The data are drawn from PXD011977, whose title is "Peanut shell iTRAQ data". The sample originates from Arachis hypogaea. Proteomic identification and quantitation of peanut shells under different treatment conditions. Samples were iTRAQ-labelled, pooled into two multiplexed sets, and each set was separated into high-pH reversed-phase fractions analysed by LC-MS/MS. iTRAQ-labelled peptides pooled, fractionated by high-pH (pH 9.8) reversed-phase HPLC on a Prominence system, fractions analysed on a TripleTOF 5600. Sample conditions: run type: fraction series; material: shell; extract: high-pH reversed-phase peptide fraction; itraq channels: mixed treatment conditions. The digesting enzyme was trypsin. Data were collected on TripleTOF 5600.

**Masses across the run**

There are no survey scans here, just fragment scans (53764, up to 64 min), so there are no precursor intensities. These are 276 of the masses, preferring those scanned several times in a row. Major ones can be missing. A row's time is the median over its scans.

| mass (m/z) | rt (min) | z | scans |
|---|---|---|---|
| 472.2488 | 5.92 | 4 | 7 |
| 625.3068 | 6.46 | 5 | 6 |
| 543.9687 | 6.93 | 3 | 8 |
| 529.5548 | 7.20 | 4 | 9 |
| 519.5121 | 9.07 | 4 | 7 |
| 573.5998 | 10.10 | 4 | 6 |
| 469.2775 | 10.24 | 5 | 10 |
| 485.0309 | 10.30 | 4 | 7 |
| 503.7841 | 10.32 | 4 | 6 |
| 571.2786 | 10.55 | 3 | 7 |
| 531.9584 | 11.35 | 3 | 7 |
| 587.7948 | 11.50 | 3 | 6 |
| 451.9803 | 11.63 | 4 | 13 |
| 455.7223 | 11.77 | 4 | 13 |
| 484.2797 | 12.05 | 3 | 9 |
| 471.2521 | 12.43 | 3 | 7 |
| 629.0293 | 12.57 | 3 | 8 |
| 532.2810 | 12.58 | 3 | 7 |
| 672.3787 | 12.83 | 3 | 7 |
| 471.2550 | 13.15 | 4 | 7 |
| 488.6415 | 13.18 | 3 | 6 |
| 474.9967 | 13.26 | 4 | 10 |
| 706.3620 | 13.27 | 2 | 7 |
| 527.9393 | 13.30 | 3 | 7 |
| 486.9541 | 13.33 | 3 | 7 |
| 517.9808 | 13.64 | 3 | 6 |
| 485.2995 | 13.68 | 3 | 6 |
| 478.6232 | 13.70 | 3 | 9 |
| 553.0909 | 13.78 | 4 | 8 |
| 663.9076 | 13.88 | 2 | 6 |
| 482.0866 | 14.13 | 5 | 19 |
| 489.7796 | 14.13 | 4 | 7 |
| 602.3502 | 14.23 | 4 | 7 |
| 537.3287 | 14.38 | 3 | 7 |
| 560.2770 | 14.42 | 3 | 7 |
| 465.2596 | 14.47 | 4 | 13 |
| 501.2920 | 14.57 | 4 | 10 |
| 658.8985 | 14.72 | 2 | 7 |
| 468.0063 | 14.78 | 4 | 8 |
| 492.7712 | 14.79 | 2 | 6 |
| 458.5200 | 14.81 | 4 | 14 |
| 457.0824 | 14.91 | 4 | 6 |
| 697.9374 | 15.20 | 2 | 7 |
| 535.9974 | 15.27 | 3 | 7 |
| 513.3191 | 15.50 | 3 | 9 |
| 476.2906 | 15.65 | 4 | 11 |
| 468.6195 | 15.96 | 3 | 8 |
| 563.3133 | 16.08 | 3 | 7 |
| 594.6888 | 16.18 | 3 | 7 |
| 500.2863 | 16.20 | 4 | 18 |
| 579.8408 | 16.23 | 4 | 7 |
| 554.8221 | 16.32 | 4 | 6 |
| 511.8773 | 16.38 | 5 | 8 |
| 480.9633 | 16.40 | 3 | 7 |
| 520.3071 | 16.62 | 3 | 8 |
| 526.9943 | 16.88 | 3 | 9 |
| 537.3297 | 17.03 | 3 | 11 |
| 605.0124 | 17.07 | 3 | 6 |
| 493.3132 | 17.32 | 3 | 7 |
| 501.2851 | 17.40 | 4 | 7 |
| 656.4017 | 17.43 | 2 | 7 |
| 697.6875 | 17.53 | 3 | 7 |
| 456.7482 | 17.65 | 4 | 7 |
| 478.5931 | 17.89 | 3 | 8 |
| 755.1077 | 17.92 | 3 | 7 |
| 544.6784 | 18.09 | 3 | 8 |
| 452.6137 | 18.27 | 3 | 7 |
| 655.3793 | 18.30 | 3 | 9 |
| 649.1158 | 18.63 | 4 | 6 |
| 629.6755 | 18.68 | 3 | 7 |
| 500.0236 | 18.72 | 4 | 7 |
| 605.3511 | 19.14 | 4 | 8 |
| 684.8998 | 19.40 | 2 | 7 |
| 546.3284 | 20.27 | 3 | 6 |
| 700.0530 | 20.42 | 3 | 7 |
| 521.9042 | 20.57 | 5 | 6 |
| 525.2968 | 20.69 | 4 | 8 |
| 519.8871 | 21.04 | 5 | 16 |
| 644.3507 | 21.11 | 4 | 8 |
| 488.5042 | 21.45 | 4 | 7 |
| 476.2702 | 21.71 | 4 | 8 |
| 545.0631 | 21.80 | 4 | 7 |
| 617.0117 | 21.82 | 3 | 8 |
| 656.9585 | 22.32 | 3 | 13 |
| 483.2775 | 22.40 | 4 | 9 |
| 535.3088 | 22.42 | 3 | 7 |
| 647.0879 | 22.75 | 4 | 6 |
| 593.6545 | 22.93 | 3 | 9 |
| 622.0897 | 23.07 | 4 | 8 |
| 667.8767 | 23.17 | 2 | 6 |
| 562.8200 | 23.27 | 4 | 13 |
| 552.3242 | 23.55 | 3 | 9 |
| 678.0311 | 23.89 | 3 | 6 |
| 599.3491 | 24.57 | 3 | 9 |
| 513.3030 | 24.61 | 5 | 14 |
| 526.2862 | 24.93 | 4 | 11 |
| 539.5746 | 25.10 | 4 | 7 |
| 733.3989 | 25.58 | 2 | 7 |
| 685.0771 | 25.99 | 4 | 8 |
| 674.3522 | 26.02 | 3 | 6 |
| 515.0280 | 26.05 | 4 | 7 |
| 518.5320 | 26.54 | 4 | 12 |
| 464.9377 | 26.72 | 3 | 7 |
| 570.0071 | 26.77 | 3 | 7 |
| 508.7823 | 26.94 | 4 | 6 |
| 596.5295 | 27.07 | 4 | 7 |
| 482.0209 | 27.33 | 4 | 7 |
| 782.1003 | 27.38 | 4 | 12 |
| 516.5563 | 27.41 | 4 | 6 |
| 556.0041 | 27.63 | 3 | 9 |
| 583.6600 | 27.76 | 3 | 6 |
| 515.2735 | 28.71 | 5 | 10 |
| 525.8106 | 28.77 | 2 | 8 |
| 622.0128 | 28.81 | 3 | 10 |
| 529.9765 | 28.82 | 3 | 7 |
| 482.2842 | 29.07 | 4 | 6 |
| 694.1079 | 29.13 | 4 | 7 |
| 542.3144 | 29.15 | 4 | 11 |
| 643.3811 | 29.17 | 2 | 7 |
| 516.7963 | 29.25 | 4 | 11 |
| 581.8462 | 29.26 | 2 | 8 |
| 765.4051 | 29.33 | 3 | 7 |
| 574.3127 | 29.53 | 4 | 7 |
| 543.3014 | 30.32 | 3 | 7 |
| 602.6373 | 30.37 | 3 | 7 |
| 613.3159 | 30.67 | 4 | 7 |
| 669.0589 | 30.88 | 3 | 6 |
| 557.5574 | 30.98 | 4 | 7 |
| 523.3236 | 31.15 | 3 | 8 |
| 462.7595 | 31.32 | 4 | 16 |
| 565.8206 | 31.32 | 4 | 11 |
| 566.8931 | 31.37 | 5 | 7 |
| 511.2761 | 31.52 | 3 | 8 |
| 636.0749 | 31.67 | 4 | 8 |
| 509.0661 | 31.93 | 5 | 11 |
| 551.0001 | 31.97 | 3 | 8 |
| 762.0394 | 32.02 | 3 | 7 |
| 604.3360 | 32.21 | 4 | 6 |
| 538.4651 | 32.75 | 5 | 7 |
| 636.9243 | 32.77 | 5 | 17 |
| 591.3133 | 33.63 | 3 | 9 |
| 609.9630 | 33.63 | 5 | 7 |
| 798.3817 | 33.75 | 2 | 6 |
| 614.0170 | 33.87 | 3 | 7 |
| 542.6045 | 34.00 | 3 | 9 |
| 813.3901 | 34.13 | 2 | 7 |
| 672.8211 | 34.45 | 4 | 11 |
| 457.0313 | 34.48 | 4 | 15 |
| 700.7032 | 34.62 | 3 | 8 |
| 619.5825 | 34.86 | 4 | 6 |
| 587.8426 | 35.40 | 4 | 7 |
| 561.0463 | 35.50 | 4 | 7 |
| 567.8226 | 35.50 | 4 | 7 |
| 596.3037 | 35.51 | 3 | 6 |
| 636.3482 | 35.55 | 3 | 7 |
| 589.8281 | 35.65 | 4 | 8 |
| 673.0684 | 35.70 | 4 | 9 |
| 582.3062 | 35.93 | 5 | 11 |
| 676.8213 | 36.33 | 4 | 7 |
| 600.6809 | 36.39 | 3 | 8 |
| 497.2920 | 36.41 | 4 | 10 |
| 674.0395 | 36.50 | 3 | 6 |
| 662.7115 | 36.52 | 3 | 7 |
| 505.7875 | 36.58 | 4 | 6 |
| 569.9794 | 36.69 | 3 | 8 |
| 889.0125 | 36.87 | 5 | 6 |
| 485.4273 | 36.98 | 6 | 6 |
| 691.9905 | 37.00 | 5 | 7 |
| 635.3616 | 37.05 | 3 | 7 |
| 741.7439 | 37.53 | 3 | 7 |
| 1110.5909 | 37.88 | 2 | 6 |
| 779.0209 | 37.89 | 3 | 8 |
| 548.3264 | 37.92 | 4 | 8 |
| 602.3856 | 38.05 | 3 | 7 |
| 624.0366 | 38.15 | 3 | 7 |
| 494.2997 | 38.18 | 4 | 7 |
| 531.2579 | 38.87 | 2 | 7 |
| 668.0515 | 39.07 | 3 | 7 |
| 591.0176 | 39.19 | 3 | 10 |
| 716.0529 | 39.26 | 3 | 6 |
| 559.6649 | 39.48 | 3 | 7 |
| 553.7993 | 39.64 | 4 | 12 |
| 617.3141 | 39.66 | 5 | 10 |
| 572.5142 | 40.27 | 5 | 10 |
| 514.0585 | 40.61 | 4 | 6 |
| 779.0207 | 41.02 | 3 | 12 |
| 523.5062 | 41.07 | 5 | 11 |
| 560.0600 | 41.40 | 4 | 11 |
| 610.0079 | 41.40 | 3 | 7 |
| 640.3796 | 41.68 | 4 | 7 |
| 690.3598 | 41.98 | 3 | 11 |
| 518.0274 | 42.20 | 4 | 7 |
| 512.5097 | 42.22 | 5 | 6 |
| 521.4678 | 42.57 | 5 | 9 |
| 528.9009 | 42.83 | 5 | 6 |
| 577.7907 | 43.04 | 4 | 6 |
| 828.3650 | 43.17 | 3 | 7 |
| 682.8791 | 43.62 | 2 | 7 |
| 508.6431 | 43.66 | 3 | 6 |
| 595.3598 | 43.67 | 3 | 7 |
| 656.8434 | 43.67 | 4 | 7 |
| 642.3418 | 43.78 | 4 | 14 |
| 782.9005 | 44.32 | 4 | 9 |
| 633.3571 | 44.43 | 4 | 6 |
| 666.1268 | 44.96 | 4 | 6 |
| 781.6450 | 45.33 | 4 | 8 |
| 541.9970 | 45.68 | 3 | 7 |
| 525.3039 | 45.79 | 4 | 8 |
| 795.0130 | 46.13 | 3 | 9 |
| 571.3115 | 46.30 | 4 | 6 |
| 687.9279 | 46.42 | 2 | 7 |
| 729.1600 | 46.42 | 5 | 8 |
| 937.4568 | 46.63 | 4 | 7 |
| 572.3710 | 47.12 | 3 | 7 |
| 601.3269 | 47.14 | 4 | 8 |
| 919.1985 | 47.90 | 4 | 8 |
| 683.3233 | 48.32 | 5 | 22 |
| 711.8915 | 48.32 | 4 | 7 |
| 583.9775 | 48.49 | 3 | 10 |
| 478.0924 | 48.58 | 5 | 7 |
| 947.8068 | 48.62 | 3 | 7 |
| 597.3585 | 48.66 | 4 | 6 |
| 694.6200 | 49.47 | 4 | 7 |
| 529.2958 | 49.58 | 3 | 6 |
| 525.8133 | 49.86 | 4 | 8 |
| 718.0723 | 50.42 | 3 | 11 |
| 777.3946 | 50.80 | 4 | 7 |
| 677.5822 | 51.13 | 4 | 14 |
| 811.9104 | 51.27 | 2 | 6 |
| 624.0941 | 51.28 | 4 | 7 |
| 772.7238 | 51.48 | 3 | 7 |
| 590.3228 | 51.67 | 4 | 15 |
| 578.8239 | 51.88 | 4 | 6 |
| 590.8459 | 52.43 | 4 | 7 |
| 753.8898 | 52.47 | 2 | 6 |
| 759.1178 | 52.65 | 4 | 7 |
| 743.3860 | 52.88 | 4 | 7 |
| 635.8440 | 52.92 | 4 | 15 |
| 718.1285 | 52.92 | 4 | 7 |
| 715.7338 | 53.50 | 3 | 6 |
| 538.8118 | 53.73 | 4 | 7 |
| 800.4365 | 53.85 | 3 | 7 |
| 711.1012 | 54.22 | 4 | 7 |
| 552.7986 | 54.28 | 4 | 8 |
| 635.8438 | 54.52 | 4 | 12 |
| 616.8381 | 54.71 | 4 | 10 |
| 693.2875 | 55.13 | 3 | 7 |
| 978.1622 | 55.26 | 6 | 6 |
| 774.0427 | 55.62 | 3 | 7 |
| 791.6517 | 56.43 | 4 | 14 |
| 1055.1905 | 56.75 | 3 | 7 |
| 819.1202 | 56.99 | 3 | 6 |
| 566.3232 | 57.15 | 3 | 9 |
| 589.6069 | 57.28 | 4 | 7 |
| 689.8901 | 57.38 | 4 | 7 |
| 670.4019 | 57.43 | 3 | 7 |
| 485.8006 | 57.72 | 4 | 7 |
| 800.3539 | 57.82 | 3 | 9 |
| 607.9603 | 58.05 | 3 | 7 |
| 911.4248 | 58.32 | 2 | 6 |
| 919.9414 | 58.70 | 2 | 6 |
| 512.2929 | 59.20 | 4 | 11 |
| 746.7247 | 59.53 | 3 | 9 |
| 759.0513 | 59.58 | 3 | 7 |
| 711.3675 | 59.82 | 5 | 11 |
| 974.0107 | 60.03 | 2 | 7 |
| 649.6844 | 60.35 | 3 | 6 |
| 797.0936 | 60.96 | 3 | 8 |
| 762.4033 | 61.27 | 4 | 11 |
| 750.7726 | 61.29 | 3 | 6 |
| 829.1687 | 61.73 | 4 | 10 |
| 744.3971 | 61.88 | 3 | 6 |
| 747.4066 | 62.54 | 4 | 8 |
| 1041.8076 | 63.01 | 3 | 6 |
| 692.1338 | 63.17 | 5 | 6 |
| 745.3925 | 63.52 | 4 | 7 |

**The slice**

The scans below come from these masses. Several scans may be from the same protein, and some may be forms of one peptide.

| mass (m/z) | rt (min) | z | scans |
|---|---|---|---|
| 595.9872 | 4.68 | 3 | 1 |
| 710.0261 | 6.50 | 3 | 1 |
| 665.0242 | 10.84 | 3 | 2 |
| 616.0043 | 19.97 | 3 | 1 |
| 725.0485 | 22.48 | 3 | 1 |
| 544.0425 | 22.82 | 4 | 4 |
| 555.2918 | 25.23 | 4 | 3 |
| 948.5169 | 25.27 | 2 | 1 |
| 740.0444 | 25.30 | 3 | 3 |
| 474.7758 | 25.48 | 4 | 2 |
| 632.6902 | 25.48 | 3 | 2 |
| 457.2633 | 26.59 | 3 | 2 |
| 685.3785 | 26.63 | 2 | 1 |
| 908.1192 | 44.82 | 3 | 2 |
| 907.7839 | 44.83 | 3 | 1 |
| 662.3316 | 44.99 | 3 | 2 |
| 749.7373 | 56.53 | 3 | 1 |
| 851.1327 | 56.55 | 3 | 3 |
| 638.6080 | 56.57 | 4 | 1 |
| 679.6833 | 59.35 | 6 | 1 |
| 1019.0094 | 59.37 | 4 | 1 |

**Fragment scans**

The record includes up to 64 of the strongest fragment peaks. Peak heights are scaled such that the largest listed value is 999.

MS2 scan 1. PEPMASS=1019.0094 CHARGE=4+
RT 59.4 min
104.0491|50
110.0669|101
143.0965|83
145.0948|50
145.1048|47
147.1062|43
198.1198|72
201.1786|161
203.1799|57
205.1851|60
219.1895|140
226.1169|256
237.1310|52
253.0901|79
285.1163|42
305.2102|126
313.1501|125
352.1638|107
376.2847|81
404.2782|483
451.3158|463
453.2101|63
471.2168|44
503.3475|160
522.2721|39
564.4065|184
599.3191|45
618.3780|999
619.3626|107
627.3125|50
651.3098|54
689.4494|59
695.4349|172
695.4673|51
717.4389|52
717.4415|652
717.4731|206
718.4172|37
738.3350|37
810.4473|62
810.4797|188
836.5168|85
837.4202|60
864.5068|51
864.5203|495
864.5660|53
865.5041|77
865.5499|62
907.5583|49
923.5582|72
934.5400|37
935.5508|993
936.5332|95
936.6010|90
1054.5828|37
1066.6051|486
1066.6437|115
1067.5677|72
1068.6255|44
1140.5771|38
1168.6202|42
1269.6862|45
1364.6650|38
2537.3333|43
Best match: [iTRAQ8plex]-VVDVFAMPQSGTGVSVEAVDHVFQTNMLDMLK[iTRAQ8plex]
Assignment confidence: very strong, 99%
Source protein: MPN domain-containing protein (Ahy_A10g051264, A0A445BC64)
Fragment annotation: 618.38 is b3; 935.55 is b6; 717.44 is b4; 1066.61 is b7; 404.28 is b1; 451.32 is y1; 226.12 is PQ internal; 810.48 is y4; 564.41 is y2; 695.43 is y3; 503.35 is b2; 305.21 is cleaved tag; 313.15 is PQS internal; 352.16 is VDH internal; 836.52 is a5; 376.28 is a1; 923.56 is y5; 689.45 is a4; 864.51 is b5; 907.56 is a6; 1269.69 is y8; 471.22 is PQSGT internal; 2537.33 is y20; 1168.62 is y7; 1054.58 is y6

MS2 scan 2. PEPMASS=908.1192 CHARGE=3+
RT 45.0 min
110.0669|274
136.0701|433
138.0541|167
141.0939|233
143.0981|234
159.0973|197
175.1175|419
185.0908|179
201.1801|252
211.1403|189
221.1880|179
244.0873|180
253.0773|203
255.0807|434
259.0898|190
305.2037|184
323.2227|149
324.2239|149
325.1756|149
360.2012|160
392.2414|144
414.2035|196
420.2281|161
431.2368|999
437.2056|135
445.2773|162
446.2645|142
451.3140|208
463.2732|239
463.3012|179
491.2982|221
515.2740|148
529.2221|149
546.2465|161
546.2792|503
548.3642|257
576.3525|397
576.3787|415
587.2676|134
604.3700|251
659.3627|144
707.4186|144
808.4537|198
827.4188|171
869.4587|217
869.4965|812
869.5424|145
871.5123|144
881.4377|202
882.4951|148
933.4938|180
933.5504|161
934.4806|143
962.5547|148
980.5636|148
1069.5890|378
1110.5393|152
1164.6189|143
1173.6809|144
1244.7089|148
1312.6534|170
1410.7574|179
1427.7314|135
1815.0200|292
Best match: [iTRAQ8plex]-SAIMTTATTLDNEAEPLLN[Deamidated]AANR
Assignment confidence: moderate, 80%
Alternative assignments: anything else (very weak, 20%)
Source protein: Subtilisin-like protease SBT5.3 (Ahy_A04g021562, A0A445DKS8), if the peptide is right
Fragment annotation: 431.24 is y4; 869.50 is y8; 175.12 is y1; 548.36 is a3; 463.27 is b2; 808.45 is b5; 414.20 is y4-NH3; 1410.76 is b11; 1312.65 is y12; 445.28 is b2-H2O; 360.20 is y3; 392.24 is b1; 707.42 is b4; 1164.62 is b9-H2O

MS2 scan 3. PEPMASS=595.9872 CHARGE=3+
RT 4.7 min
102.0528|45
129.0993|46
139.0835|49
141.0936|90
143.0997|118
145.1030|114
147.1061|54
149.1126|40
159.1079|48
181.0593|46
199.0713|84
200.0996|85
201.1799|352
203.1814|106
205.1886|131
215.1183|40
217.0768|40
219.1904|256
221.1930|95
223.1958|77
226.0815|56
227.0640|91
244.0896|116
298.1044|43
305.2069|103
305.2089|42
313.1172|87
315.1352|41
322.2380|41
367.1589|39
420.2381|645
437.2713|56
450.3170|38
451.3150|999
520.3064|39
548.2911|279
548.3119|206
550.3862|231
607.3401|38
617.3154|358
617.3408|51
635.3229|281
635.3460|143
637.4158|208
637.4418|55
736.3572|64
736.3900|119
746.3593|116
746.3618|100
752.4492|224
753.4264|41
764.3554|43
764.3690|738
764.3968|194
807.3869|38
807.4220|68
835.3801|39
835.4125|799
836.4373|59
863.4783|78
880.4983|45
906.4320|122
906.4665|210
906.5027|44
Best match: [iTRAQ8plex]-DQSEAAQDSVK[iTRAQ8plex]
Assignment confidence: very strong, 99%
Source protein: Alpha-mannosidase (Ahy_A06g029474, A0A445CTA4)
Fragment annotation: 451.32 is y1; 835.41 is b5; 764.37 is b4; 420.24 is b1; 617.32 is b3-H2O; 635.32 is b3; 548.29 is b2; 550.39 is y2; 752.45 is y4; 637.42 is y3; 906.43 is b6; 244.09 is QD internal; 746.36 is b4-H2O; 863.48 is y5-NH3; 880.50 is y5; 305.21 is cleaved tag; 520.31 is a2; 607.34 is a3

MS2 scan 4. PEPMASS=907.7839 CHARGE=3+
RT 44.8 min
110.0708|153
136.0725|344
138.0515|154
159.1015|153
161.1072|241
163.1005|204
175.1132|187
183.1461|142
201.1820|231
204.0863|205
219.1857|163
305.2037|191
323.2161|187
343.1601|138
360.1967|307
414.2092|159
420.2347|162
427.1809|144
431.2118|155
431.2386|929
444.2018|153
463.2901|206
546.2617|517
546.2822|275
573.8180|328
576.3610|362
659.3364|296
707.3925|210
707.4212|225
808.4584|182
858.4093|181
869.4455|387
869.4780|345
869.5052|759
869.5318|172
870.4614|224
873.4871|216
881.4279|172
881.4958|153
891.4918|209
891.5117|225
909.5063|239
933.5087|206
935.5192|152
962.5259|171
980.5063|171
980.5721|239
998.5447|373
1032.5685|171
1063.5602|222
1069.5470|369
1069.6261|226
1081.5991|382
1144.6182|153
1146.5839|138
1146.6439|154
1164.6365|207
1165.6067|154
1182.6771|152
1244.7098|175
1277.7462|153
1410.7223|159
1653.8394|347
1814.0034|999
Best match: [iTRAQ8plex]-SAIMTTATTLDNEAEPLLNAANR
Assignment confidence: very strong, 99%
Source protein: Subtilisin-like protease SBT5.3 (Ahy_A04g021562, A0A445DKS8)
Fragment annotation: 431.24 is y4; 1081.60 is b8; 576.36 is b3; 1653.84 is b13; 360.20 is y3; 909.51 is b6; 1063.56 is b8-H2O; 707.39 is b4; 891.49 is b6-H2O; 1164.64 is b9-H2O; 463.29 is b2; 808.46 is b5; 962.53 is b7-H2O; 980.51 is y9-NH3; 1410.72 is b11; 414.21 is y4-NH3; 1165.61 is y22^2; 343.16 is LDN internal

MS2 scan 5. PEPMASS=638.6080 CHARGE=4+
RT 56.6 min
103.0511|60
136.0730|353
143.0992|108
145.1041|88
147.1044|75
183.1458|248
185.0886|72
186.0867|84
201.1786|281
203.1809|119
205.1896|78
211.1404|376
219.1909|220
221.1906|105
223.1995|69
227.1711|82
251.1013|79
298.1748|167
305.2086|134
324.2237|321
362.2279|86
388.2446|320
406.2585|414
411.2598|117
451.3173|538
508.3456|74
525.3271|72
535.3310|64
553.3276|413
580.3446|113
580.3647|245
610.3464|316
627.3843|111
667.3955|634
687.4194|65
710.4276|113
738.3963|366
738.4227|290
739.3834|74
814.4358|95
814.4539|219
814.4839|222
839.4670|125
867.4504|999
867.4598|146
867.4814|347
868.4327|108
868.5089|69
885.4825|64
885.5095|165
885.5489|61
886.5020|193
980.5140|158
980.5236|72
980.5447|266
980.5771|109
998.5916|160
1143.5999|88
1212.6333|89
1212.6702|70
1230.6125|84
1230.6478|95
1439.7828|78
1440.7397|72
Best match: [iTRAQ8plex]-TFGQEIYSPLLLAFSEK[iTRAQ8plex]
Assignment confidence: very strong, 99%
Source protein: Alpha-mannosidase (Ahy_A06g029474, A0A445CTA4)
Fragment annotation: 867.45 is b5; 667.40 is y3; 451.32 is y1; 406.26 is b1; 553.33 is b2; 738.40 is b4; 136.07 is immonium Y; 867.48 is y5-H2O; 610.35 is b3; 980.54 is b6; 580.36 is y2; 814.45 is y4; 298.17 is SPL internal; 885.51 is y5; 998.59 is y6; 411.26 is SPLL internal; 980.58 is y6-H2O; 1230.65 is b8; 1212.63 is b8-H2O; 1143.60 is b7; 186.09 is GQ internal; 251.10 is YS internal; 508.35 is PLLLA internal; 525.33 is a2; 1440.74 is b10

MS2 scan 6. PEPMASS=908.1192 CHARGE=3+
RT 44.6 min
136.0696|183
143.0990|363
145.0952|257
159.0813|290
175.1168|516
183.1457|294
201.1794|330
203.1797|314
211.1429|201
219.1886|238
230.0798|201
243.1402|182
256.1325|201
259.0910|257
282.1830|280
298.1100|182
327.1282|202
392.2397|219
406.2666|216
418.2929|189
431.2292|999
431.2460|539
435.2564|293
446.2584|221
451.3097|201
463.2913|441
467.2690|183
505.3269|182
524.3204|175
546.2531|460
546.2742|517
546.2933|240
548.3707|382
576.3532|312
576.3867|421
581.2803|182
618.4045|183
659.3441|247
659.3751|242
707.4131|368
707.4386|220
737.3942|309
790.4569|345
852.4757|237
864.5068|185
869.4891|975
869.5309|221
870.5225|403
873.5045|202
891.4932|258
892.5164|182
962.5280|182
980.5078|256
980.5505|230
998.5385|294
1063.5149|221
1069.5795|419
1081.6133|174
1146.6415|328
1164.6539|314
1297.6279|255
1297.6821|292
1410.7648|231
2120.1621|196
Relative to scan 4, the neutral mass is about 1.01 Da heavier. The peaks in common include that scan's b2, b8 and y4.
Best match: [iTRAQ8plex]-SAIMTTATTLDNEAEPLLN[Deamidated]AANR
Assignment confidence: moderate, 80%
Alternative assignments: [iTRAQ8plex]-SAIMTTATTLDNEAEPLLNAAN[Deamidated]R (very weak, 20%)
These differ only in where the modification sits.
Source protein: Subtilisin-like protease SBT5.3 (Ahy_A04g021562, A0A445DKS8)
Fragment annotation for the leading candidate: 431.23 is y4; 869.49 is y8; 175.12 is y1; 546.25 is y5; 463.29 is b2; 1069.58 is y10; 548.37 is a3; 707.41 is b4; 790.46 is b5-H2O; 998.54 is y9; 435.26 is y8^2; 891.49 is b6-H2O; 980.51 is y9-H2O; 659.34 is y6; 852.48 is y8-NH3; 1410.76 is b11; 980.55 is b7; 392.24 is b1; 962.53 is b7-H2O; 1081.61 is b8

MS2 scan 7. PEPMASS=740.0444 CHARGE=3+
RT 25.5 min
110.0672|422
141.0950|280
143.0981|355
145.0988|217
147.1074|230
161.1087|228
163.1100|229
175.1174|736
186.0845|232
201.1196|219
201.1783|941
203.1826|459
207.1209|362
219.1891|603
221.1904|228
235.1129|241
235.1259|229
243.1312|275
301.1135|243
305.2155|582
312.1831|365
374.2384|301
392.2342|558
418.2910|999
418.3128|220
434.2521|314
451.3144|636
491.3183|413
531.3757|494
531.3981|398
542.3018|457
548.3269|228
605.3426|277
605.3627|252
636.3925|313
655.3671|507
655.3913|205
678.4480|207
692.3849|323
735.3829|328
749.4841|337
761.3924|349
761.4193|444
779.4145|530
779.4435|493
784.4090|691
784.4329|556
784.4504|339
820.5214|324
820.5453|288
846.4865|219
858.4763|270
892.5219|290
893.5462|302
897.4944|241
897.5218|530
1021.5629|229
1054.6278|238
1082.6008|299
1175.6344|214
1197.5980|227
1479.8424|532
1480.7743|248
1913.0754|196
Best match: [iTRAQ8plex]-SVGGSSLEDGQIELMVHR
Assignment confidence: very strong, 99%
Source protein: Alpha-mannosidase (Ahy_A06g029474, A0A445CTA4)
Fragment annotation: 175.12 is y1; 784.41 is y6; 779.41 is b6; 655.37 is y5; 761.42 is b6-H2O; 491.32 is b2; 312.18 is y2; 692.38 is b5; 892.52 is b7; 605.36 is b4; 301.11 is DGQ internal; 897.49 is y7; 1021.56 is b8; 548.33 is b3; 1197.60 is y10

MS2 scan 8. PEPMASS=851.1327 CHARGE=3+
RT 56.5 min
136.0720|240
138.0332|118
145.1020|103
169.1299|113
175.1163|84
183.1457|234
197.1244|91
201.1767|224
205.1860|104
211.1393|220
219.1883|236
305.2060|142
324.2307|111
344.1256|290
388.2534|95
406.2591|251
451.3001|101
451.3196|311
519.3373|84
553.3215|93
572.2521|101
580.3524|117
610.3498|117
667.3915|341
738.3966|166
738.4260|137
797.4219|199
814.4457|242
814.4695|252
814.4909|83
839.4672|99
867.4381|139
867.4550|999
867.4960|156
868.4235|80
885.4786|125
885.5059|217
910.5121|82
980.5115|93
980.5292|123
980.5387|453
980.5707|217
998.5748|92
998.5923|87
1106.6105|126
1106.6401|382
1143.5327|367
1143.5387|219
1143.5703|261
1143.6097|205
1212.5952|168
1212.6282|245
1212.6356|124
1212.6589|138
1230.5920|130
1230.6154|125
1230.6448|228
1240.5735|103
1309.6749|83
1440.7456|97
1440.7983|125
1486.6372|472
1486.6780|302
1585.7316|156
Same neutral mass as scan 5, at another charge and at about the same time. Recurring here: scan 5's b8, b10, y1, y2, y3, y4, y5 and y6.
Best match: [iTRAQ8plex]-TFGQEIYSPLLLAFSEK[iTRAQ8plex]
Assignment confidence: very strong, 99%
Source protein: Alpha-mannosidase (Ahy_A06g029474, A0A445CTA4)
Fragment annotation: 867.46 is b5; 980.54 is b6; 667.39 is y3; 451.32 is y1; 814.47 is y4; 406.26 is b1; 1212.63 is b8-H2O; 1230.64 is b8; 885.51 is y5; 980.57 is y6-H2O; 1143.61 is b7; 797.42 is y4-NH3; 738.40 is b4; 867.50 is y5-H2O; 580.35 is y2; 610.35 is b3; 324.23 is PLL internal; 1440.75 is b10; 553.32 is b2; 998.57 is y6; 1309.67 is b9-H2O

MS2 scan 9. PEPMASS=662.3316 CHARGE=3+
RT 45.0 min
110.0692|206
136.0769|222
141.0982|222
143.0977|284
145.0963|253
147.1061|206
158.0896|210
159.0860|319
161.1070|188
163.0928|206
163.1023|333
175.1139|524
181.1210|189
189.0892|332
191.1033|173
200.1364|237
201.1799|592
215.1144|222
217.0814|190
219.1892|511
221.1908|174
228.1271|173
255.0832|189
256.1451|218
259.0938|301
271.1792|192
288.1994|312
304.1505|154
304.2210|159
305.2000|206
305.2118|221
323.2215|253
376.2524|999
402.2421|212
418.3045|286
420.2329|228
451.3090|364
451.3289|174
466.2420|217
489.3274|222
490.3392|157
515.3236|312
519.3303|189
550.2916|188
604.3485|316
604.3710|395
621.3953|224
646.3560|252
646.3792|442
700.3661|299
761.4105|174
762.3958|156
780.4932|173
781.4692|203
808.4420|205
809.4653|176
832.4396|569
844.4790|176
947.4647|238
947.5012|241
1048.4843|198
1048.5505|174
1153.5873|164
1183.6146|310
Best match: [iTRAQ8plex]-ALDGFETDADMLNIR
Assignment confidence: very strong, 99%
Source protein: t-SNARE coiled-coil homology domain-containing protein (Ahy_B10g100401, A0A444WWP0)
Fragment annotation: 376.25 is b1; 832.44 is y7; 646.38 is y5; 604.37 is b3; 288.20 is y2; 515.32 is y4; 947.46 is y8; 489.33 is b2; 305.21 is cleaved tag; 402.24 is y3; 158.09 is y1-NH3; 808.44 is b5; 271.18 is y2-NH3; 761.41 is y6; 1153.59 is b8

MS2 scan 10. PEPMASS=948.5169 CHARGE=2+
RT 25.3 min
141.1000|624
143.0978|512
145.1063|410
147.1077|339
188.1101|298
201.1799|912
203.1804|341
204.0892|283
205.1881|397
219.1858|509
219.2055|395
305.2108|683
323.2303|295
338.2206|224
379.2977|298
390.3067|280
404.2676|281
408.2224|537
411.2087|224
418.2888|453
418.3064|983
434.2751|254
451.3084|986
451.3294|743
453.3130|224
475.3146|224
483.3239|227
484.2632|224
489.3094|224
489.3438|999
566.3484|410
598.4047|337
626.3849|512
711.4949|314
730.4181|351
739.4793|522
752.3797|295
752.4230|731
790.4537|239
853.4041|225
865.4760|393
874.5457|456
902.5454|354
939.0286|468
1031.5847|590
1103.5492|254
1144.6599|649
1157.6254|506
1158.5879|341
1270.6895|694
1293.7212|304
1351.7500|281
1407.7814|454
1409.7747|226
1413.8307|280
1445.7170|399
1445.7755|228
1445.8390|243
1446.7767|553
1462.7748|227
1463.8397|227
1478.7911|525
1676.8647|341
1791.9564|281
Best match: [iTRAQ8plex]-LAHLYEIGEDK[iTRAQ8plex]
Assignment confidence: very strong, 99%
Source protein: Alpha-mannosidase (Ahy_A06g029474, A0A445CTA4)
Fragment annotation: 752.42 is y4; 1270.69 is y8; 1144.66 is b7; 1031.58 is b6; 1478.79 is y10; 739.48 is b4; 626.38 is b3; 874.55 is a5; 418.29 is b1; 566.35 is y2; 865.48 is y5; 902.55 is b5; 598.40 is a3; 390.31 is a1; 1445.78 is b10

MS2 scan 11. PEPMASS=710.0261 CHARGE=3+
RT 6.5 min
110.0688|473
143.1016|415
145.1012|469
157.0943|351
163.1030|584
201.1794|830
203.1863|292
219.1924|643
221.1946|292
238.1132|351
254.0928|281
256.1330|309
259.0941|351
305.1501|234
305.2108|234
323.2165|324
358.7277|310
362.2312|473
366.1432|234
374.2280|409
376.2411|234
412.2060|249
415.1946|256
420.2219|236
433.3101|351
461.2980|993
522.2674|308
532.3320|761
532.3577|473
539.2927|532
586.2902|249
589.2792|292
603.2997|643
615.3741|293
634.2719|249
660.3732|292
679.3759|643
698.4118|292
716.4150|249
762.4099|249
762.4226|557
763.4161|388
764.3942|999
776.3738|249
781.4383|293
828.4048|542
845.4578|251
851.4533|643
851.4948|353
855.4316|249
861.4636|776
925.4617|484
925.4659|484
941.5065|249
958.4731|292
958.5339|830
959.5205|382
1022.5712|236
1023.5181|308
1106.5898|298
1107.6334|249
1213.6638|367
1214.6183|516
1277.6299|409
Best match: [iTRAQ8plex]-GVAM[Oxidation]TAPSAPPPQPPM[Oxidation]SR
Assignment confidence: very strong, 99%
Source protein: Protein PLANT CADMIUM RESISTANCE (Ahy_B03g062482, A0A444ZUF3)
Fragment annotation: 461.30 is b2; 861.46 is y8-CH4SO; 532.33 is b3; 603.30 is y5; 679.38 is b4; 851.45 is b6; 828.40 is y7; 539.29 is y5-CH4SO; 925.46 is y8; 362.23 is b1; 1277.63 is y12; 433.31 is a2; 1106.59 is b9; 615.37 is b4-CH4SO; 762.41 is b5-H2O; 420.22 is PPPQ internal; 305.21 is cleaved tag

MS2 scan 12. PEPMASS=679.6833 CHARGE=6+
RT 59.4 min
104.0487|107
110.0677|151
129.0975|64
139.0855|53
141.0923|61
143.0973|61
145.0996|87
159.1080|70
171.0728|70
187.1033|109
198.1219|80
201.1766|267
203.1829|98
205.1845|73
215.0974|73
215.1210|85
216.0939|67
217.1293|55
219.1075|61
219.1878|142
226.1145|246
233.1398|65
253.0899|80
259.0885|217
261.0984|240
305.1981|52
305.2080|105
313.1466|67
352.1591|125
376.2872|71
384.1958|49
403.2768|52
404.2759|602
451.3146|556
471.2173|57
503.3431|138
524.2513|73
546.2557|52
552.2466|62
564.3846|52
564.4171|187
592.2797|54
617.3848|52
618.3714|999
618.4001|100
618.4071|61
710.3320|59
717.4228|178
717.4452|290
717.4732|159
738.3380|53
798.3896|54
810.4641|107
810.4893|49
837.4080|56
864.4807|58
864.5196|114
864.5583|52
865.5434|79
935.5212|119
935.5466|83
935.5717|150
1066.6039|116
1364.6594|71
Same neutral mass as scan 1, at another charge and at about the same time. Shared peaks include that scan's b2, b3, b4, b5, b6, b7, y1 and y4.
Best match: [iTRAQ8plex]-VVDVFAMPQSGTGVSVEAVDHVFQTNMLDMLK[iTRAQ8plex]
Assignment confidence: strong, 90%
Source protein: MPN domain-containing protein (Ahy_A10g051264, A0A445BC64)
Fragment annotation: 618.37 is b3; 404.28 is b1; 451.31 is y1; 717.45 is b4; 110.07 is immonium H; 503.34 is b2; 352.16 is VDH internal; 1066.60 is b7; 864.52 is b5; 810.46 is y4; 305.21 is cleaved tag; 935.55 is b6; 376.29 is a1; 313.15 is PQS internal; 471.22 is PQSGT internal

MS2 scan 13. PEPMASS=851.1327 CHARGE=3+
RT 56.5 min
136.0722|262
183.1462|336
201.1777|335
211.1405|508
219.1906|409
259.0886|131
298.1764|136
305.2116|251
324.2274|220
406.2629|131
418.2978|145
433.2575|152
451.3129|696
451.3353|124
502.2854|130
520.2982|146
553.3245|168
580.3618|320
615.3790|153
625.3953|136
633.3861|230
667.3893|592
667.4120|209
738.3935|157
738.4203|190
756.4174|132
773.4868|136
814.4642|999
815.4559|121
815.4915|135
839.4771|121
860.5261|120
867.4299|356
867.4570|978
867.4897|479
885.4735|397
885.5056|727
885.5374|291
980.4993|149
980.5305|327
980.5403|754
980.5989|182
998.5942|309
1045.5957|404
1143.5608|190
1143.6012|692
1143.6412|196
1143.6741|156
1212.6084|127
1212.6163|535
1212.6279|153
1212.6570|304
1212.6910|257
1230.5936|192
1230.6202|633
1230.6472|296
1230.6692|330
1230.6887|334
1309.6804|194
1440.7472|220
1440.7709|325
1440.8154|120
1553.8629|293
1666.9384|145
Same precursor as scan 8 and at about the same time. Recurring here: that scan's b8, b10, y1, y2, y3, y4, y5 and y6.
Best match: [iTRAQ8plex]-TFGQEIYSPLLLAFSEK[iTRAQ8plex]
Assignment confidence: very strong, 99%
Source protein: Alpha-mannosidase (Ahy_A06g029474, A0A445CTA4)
Fragment annotation: 814.46 is y4; 867.46 is b5; 980.54 is b6; 885.51 is y5; 451.31 is y1; 1143.60 is b7; 1230.62 is b8; 667.39 is y3; 1212.62 is b8-H2O; 867.49 is y5-H2O; 1440.77 is b10; 580.36 is y2; 998.59 is y6; 1553.86 is b11; 305.21 is cleaved tag; 324.23 is PLL internal; 1309.68 is b9-H2O; 738.42 is b4; 553.32 is b2; 1666.94 is b12; 298.18 is SPL internal; 406.26 is b1

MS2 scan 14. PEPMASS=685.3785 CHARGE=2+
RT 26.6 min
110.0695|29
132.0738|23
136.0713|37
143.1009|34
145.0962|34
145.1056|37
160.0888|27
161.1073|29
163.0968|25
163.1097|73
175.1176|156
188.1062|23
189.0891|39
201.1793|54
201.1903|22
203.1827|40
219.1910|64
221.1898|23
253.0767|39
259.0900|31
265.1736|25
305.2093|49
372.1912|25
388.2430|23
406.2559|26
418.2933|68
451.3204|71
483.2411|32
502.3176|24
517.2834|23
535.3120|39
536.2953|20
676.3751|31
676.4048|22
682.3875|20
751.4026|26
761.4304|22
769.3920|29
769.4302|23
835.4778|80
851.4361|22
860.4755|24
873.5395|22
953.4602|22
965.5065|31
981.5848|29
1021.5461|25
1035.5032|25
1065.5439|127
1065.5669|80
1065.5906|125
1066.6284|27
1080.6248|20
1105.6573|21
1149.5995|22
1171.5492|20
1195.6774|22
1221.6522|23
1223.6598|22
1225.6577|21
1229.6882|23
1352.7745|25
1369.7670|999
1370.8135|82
Best match: [iTRAQ8plex]-TEFSVLVDR
Assignment confidence: strong, 90%
Source protein: Alpha-mannosidase (Ahy_A06g029474, A0A445CTA4)
Fragment annotation: 1369.77 is prec; 175.12 is y1; 835.48 is y7; 305.21 is cleaved tag; 535.31 is b2; 676.38 is prec-H2O^2; 769.39 is b4; 751.40 is b4-H2O; 406.26 is b1; 372.19 is y3-NH3; 517.28 is b2-H2O; 1080.62 is b7

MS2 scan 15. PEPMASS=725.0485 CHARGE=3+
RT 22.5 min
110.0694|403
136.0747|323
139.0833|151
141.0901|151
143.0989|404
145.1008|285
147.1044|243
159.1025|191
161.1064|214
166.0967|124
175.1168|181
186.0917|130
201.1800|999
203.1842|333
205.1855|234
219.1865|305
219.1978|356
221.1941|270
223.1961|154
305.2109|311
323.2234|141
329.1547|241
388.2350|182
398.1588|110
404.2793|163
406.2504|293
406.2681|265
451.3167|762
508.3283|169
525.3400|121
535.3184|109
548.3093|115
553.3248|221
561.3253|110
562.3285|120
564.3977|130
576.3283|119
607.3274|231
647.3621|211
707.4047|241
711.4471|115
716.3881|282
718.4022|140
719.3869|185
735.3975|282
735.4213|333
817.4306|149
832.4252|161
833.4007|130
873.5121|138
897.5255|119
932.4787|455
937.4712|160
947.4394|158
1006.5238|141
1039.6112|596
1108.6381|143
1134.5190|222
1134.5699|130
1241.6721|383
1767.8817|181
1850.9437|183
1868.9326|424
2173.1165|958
Best match: [iTRAQ8plex]-TFYTDSN[Deamidated]GRDFIK[iTRAQ8plex]
Assignment confidence: very strong, 99%
Source protein: Alpha-mannosidase (Ahy_A06g029474, A0A445CTA4)
Fragment annotation: 2173.12 is prec; 451.32 is y1; 1039.61 is y6; 1241.67 is y8; 136.07 is immonium Y; 305.21 is cleaved tag; 716.39 is b3; 329.15 is N[Deamidated]GR internal; 1134.52 is b7; 553.32 is b2; 1767.88 is y12; 817.43 is b4; 564.40 is y2; 535.32 is b2-H2O

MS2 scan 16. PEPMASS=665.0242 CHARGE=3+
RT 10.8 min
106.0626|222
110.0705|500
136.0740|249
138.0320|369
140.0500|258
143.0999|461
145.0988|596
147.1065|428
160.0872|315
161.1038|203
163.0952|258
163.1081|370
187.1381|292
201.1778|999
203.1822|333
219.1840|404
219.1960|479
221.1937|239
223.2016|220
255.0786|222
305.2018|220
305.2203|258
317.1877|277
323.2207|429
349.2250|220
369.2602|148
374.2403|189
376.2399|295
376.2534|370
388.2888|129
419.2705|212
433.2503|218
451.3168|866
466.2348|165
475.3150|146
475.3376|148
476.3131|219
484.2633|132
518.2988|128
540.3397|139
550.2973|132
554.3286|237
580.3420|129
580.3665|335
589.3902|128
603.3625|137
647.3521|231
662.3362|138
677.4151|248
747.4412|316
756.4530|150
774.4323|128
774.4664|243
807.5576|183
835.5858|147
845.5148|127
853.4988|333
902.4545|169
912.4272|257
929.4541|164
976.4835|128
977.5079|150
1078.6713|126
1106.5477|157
Best match: [iTRAQ8plex]-AVQEEDELPPEK[iTRAQ8plex] as its M+1 isotope
Assignment confidence: strong, 85%
Alternative assignments: anything else (very weak, 15%)
Source protein: MPN domain-containing protein (Ahy_A10g051264, A0A445BC64)
Fragment annotation: 451.32 is y1; 376.25 is b1; 580.37 is y2; 677.42 is y3; 774.47 is y4; 756.45 is y4-H2O; 475.32 is b2; 976.48 is b6

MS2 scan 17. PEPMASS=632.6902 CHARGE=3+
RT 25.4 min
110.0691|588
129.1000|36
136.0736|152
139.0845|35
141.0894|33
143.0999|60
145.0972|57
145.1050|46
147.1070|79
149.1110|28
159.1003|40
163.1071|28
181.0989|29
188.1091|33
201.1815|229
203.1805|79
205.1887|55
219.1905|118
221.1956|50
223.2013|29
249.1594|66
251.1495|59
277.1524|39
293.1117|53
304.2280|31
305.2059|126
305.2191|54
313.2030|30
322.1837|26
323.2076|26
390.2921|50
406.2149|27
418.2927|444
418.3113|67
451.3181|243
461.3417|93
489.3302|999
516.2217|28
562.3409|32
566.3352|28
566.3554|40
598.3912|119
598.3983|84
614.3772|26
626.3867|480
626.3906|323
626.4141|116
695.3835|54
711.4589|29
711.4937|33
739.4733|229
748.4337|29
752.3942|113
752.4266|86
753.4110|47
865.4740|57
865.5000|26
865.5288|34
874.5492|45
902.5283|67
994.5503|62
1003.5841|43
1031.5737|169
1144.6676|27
Same neutral mass as scan 10, in a different charge state and at about the same time. Recurring here: scan 10's b1, b3, b4, b5, b6, b7 and y2.
Best match: [iTRAQ8plex]-LAHLYEIGEDK[iTRAQ8plex]
Assignment confidence: very strong, 99%
Source protein: Alpha-mannosidase (Ahy_A06g029474, A0A445CTA4)
Fragment annotation: 489.33 is b2; 110.07 is immonium H; 418.29 is b1; 626.39 is b3; 451.32 is y1; 739.47 is b4; 1031.57 is b6; 136.07 is immonium Y; 752.39 is y4; 461.34 is a2; 598.40 is a3; 902.53 is b5; 249.16 is LY-CO internal; 994.55 is y6; 251.15 is HL internal; 695.38 is y3; 293.11 is YE internal; 390.29 is a1; 1003.58 is a6; 277.15 is LY internal; 566.34 is y2; 1144.67 is b7; 322.18 is AHL internal; 865.50 is y5

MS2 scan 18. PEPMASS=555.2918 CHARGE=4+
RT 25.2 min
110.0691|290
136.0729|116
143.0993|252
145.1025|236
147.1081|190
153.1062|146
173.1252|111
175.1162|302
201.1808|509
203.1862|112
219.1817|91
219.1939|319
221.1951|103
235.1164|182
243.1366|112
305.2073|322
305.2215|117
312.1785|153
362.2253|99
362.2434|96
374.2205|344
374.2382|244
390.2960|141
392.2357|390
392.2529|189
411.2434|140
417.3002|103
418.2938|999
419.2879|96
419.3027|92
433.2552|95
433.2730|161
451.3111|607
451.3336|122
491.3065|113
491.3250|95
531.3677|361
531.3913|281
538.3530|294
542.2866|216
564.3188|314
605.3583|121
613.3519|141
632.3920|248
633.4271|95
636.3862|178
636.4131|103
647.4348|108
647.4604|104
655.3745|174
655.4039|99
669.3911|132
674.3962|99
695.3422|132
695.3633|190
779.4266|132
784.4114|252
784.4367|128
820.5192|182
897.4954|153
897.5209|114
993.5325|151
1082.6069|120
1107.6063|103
The same neutral mass as scan 7, at another charge and at about the same time. The peaks in common include scan 7's b2, b4, b6, y1, y2, y5, y6 and y7.
Best match: [iTRAQ8plex]-SVGGSSLEDGQIELMVHR
Assignment confidence: very strong, 99%
Source protein: Alpha-mannosidase (Ahy_A06g029474, A0A445CTA4)
Fragment annotation: 175.12 is y1; 110.07 is immonium H; 784.41 is y6; 542.29 is y4; 655.37 is y5; 312.18 is y2; 897.50 is y7; 411.24 is y3; 779.43 is b6; 605.36 is b4; 491.31 is b2

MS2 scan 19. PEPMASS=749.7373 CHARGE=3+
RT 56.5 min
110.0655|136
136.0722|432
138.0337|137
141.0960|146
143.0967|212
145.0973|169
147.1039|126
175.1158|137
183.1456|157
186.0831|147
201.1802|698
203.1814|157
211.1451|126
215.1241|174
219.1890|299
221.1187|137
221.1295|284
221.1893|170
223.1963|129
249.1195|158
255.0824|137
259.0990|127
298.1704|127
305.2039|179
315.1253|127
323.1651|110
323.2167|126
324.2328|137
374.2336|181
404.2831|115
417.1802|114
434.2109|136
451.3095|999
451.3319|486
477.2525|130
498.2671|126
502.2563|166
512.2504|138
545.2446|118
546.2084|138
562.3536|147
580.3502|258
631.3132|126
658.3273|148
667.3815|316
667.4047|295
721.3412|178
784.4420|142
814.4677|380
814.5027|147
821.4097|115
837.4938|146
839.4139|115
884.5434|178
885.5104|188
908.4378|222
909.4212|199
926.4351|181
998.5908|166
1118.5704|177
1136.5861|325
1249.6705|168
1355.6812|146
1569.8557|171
Relative to scan 8, the neutral mass is about 304.19 Da lighter. Recurring here: scan 8's y1, y2, y3, y4, y5 and y6. Moved by the same mass: that scan's b4 to 434.21, b7 to 839.41.
Best match: TFGQEIYSPLLLAFSEK[iTRAQ8plex]
Assignment confidence: very strong, 99%
Source protein: Alpha-mannosidase (Ahy_A06g029474, A0A445CTA4)
Fragment annotation: 451.31 is y1; 814.47 is y4; 1136.59 is b10; 667.38 is y3; 221.13 is a2; 580.35 is y2; 908.44 is b8-H2O; 909.42 is b8-NH3; 885.51 is y5; 926.44 is b8; 1118.57 is b10-H2O; 1249.67 is b11; 998.59 is y6; 249.12 is b2; 658.33 is b6-H2O; 562.35 is y2-H2O; 324.23 is PLL internal; 434.21 is b4; 545.24 is b5-H2O; 839.41 is b7; 417.18 is b4-NH3

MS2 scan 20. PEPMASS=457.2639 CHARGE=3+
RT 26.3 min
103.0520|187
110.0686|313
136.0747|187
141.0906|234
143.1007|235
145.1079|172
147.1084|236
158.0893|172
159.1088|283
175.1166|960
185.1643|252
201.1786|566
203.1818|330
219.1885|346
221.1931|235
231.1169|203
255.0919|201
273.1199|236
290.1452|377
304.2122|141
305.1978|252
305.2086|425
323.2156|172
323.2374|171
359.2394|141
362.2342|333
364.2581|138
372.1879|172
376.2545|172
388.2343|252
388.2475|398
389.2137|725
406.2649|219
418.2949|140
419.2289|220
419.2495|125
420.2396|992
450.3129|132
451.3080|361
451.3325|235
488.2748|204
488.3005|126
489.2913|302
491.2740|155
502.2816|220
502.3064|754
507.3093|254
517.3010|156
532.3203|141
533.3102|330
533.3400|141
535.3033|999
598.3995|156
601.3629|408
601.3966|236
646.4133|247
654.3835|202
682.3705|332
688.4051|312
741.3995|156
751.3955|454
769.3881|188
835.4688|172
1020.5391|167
Same neutral mass as scan 14, at another charge and at about the same time. The peaks in common include that scan's b1, b2, b4, y1 and y7.
Best match: [iTRAQ8plex]-TEFSVLVDR
Assignment confidence: very strong, 99%
Source protein: Alpha-mannosidase (Ahy_A06g029474, A0A445CTA4)
Fragment annotation: 535.30 is b2; 175.12 is y1; 502.31 is y4; 389.21 is y3; 751.40 is b4-H2O; 601.36 is y5; 290.15 is y2; 682.37 is b3; 688.41 is y6; 507.31 is a2; 273.12 is y2-NH3; 406.26 is b1; 654.38 is a3; 769.39 is b4; 158.09 is y1-NH3; 372.19 is y3-NH3; 835.47 is y7; 517.30 is b2-H2O

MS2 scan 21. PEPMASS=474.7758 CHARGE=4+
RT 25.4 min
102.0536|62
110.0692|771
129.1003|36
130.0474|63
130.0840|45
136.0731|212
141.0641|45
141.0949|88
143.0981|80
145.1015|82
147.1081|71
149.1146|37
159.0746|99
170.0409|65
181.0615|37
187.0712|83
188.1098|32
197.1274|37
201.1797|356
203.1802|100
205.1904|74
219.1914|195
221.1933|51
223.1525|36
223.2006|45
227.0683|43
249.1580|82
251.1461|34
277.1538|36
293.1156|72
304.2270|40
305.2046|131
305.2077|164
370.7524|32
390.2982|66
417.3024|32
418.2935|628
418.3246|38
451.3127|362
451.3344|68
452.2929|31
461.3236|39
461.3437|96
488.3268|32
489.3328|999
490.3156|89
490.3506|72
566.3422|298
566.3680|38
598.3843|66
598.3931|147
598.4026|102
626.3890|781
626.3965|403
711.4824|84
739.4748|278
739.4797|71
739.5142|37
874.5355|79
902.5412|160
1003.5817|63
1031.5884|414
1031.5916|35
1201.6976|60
The same neutral mass as scan 17, at another charge and at about the same time. Recurring here: scan 17's b1, b2, b3, b4, b5, b6, y1 and y2.
Best match: [iTRAQ8plex]-LAHLYEIGEDK[iTRAQ8plex]
Assignment confidence: very strong, 99%
Source protein: Alpha-mannosidase (Ahy_A06g029474, A0A445CTA4)
Fragment annotation: 489.33 is b2; 626.39 is b3; 110.07 is immonium H; 418.29 is b1; 1031.59 is b6; 451.31 is y1; 566.34 is y2; 739.47 is b4; 136.07 is immonium Y; 902.54 is b5; 598.39 is a3; 159.07 is GE-CO internal; 461.34 is a2; 711.48 is a4; 187.07 is GE internal; 249.16 is LY-CO internal; 390.30 is a1; 1003.58 is a6; 102.05 is immonium E; 1201.70 is b8; 277.15 is LY internal

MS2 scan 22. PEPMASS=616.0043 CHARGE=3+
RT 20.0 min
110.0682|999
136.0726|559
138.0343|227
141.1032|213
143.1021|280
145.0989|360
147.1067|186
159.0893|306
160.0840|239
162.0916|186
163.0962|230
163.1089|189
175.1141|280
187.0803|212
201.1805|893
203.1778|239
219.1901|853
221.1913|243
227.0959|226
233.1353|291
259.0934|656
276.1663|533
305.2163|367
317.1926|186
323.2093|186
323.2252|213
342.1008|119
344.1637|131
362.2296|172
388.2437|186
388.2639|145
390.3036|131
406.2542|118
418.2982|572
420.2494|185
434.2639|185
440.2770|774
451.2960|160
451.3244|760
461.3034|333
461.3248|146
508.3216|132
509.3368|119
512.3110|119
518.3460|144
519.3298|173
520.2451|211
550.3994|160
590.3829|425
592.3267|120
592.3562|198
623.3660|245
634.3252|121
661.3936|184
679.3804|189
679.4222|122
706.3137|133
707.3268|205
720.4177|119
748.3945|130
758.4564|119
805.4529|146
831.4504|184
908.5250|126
Best match: [iTRAQ8plex]-GVMSC[Carbamidomethyl]VTQEVK[iTRAQ8plex]
Assignment confidence: strong, 90%
Source protein: Eukaryotic translation initiation factor 3 subunit A (Ahy_B06g081995, A0A444YMJ1)
Fragment annotation: 451.32 is y1; 461.30 is b2; 679.38 is b4; 362.23 is b1; 908.53 is y5; 679.42 is y3

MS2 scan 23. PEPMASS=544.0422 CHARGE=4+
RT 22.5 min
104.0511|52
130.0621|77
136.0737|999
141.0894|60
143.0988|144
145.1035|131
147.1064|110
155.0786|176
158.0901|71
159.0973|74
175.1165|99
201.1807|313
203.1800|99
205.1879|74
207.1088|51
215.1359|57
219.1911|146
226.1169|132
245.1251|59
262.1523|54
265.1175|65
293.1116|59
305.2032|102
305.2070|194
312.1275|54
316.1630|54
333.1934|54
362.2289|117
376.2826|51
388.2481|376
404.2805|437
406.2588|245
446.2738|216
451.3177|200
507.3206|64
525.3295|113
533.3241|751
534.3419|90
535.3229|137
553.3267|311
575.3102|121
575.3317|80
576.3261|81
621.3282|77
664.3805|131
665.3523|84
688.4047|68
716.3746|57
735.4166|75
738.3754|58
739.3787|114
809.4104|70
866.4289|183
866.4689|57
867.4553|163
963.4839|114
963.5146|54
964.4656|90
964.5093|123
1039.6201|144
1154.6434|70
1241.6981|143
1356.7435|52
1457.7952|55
Same neutral mass as scan 15, in a different charge state and at about the same time. The peaks in common include that scan's b2, y1 and y6.
Best match: [iTRAQ8plex]-TFYTDSN[Deamidated]GRDFIK[iTRAQ8plex]
Assignment confidence: moderate, 75%
Alternative assignments: [iTRAQ8plex]-TFYTDSNGRDFIK[iTRAQ8plex] as its M+1 isotope (very weak, 20%)
Either deamidation, or the instrument picked a heavier isotope.
Source protein: Alpha-mannosidase (Ahy_A06g029474, A0A445CTA4)
Fragment annotation for the leading candidate: 136.07 is immonium Y; 553.33 is b2; 406.26 is b1; 451.32 is y1; 1039.62 is y6; 535.32 is b2-H2O; 525.33 is a2; 1154.64 is y7

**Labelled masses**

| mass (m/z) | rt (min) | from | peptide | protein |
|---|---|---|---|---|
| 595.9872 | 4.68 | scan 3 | [iTRAQ8plex]-DQSEAAQDSVK[iTRAQ8plex] | Alpha-mannosidase (A0A445CTA4) |
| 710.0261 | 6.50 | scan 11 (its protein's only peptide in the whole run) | [iTRAQ8plex]-GVAM[Oxidation]TAPSAPPPQPPM[Oxidation]SR | Protein PLANT CADMIUM RESISTANCE (A0A444ZUF3) (rests on one peptide) |
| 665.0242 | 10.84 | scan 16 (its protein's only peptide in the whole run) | [iTRAQ8plex]-AVQEEDELPPEK[iTRAQ8plex] as its M+1 isotope | MPN domain-containing protein (A0A445BC64) (rests on one peptide) |
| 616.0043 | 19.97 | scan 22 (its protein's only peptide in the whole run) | [iTRAQ8plex]-GVMSC[Carbamidomethyl]VTQEVK[iTRAQ8plex] | Eukaryotic translation initiation factor 3 subunit A (A0A444YMJ1) (rests on one peptide) |
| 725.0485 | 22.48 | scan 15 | [iTRAQ8plex]-TFYTDSN[Deamidated]GRDFIK[iTRAQ8plex] | Alpha-mannosidase (A0A445CTA4) |
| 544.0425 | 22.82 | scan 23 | [iTRAQ8plex]-TFYTDSN[Deamidated]GRDFIK[iTRAQ8plex] (uncertain) | Alpha-mannosidase (A0A445CTA4) |
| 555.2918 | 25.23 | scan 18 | [iTRAQ8plex]-SVGGSSLEDGQIELMVHR | Alpha-mannosidase (A0A445CTA4) |
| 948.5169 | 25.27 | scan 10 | [iTRAQ8plex]-LAHLYEIGEDK[iTRAQ8plex] | Alpha-mannosidase (A0A445CTA4) |
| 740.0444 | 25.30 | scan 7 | [iTRAQ8plex]-SVGGSSLEDGQIELMVHR | Alpha-mannosidase (A0A445CTA4) |
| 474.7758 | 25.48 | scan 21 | [iTRAQ8plex]-LAHLYEIGEDK[iTRAQ8plex] | Alpha-mannosidase (A0A445CTA4) |
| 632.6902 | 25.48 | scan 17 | [iTRAQ8plex]-LAHLYEIGEDK[iTRAQ8plex] | Alpha-mannosidase (A0A445CTA4) |
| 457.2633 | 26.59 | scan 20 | [iTRAQ8plex]-TEFSVLVDR | Alpha-mannosidase (A0A445CTA4) |
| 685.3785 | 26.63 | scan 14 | [iTRAQ8plex]-TEFSVLVDR | Alpha-mannosidase (A0A445CTA4) |
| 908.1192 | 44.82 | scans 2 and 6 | [iTRAQ8plex]-SAIMTTATTLDNEAEPLLN[Deamidated]AANR (site uncertain) | Subtilisin-like protease SBT5.3 (A0A445DKS8) |
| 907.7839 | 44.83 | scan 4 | [iTRAQ8plex]-SAIMTTATTLDNEAEPLLNAANR | Subtilisin-like protease SBT5.3 (A0A445DKS8) |
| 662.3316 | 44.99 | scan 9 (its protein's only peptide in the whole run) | [iTRAQ8plex]-ALDGFETDADMLNIR | t-SNARE coiled-coil homology domain-containing protein (A0A444WWP0) (rests on one peptide) |
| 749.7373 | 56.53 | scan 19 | TFGQEIYSPLLLAFSEK[iTRAQ8plex] | Alpha-mannosidase (A0A445CTA4) |
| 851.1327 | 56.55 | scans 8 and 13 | [iTRAQ8plex]-TFGQEIYSPLLLAFSEK[iTRAQ8plex] | Alpha-mannosidase (A0A445CTA4) |
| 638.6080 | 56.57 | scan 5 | [iTRAQ8plex]-TFGQEIYSPLLLAFSEK[iTRAQ8plex] | Alpha-mannosidase (A0A445CTA4) |
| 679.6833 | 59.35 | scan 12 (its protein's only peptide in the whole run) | [iTRAQ8plex]-VVDVFAMPQSGTGVSVEAVDHVFQTNMLDMLK[iTRAQ8plex] | MPN domain-containing protein (A0A445BC64) (rests on one peptide) |
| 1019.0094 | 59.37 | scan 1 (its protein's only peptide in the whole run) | [iTRAQ8plex]-VVDVFAMPQSGTGVSVEAVDHVFQTNMLDMLK[iTRAQ8plex] | MPN domain-containing protein (A0A445BC64) (rests on one peptide) |

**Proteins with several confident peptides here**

- Scans 1, 12 and 16: 2 peptides of MPN domain-containing protein (Ahy_A10g051264, A0A445BC64). These scans cover residues 69-100 and 279-290 of its 330 residues.
- Scans 3, 5, 7, 8, 10, 13, 14, 15, 17, 18, 19, 20, 21 and 23: 6 peptides of Alpha-mannosidase (Ahy_A06g029474, A0A445CTA4). These scans cover residues 103-113, 734-746, 781-807, 856-872 and 916-926 of its 1020 residues.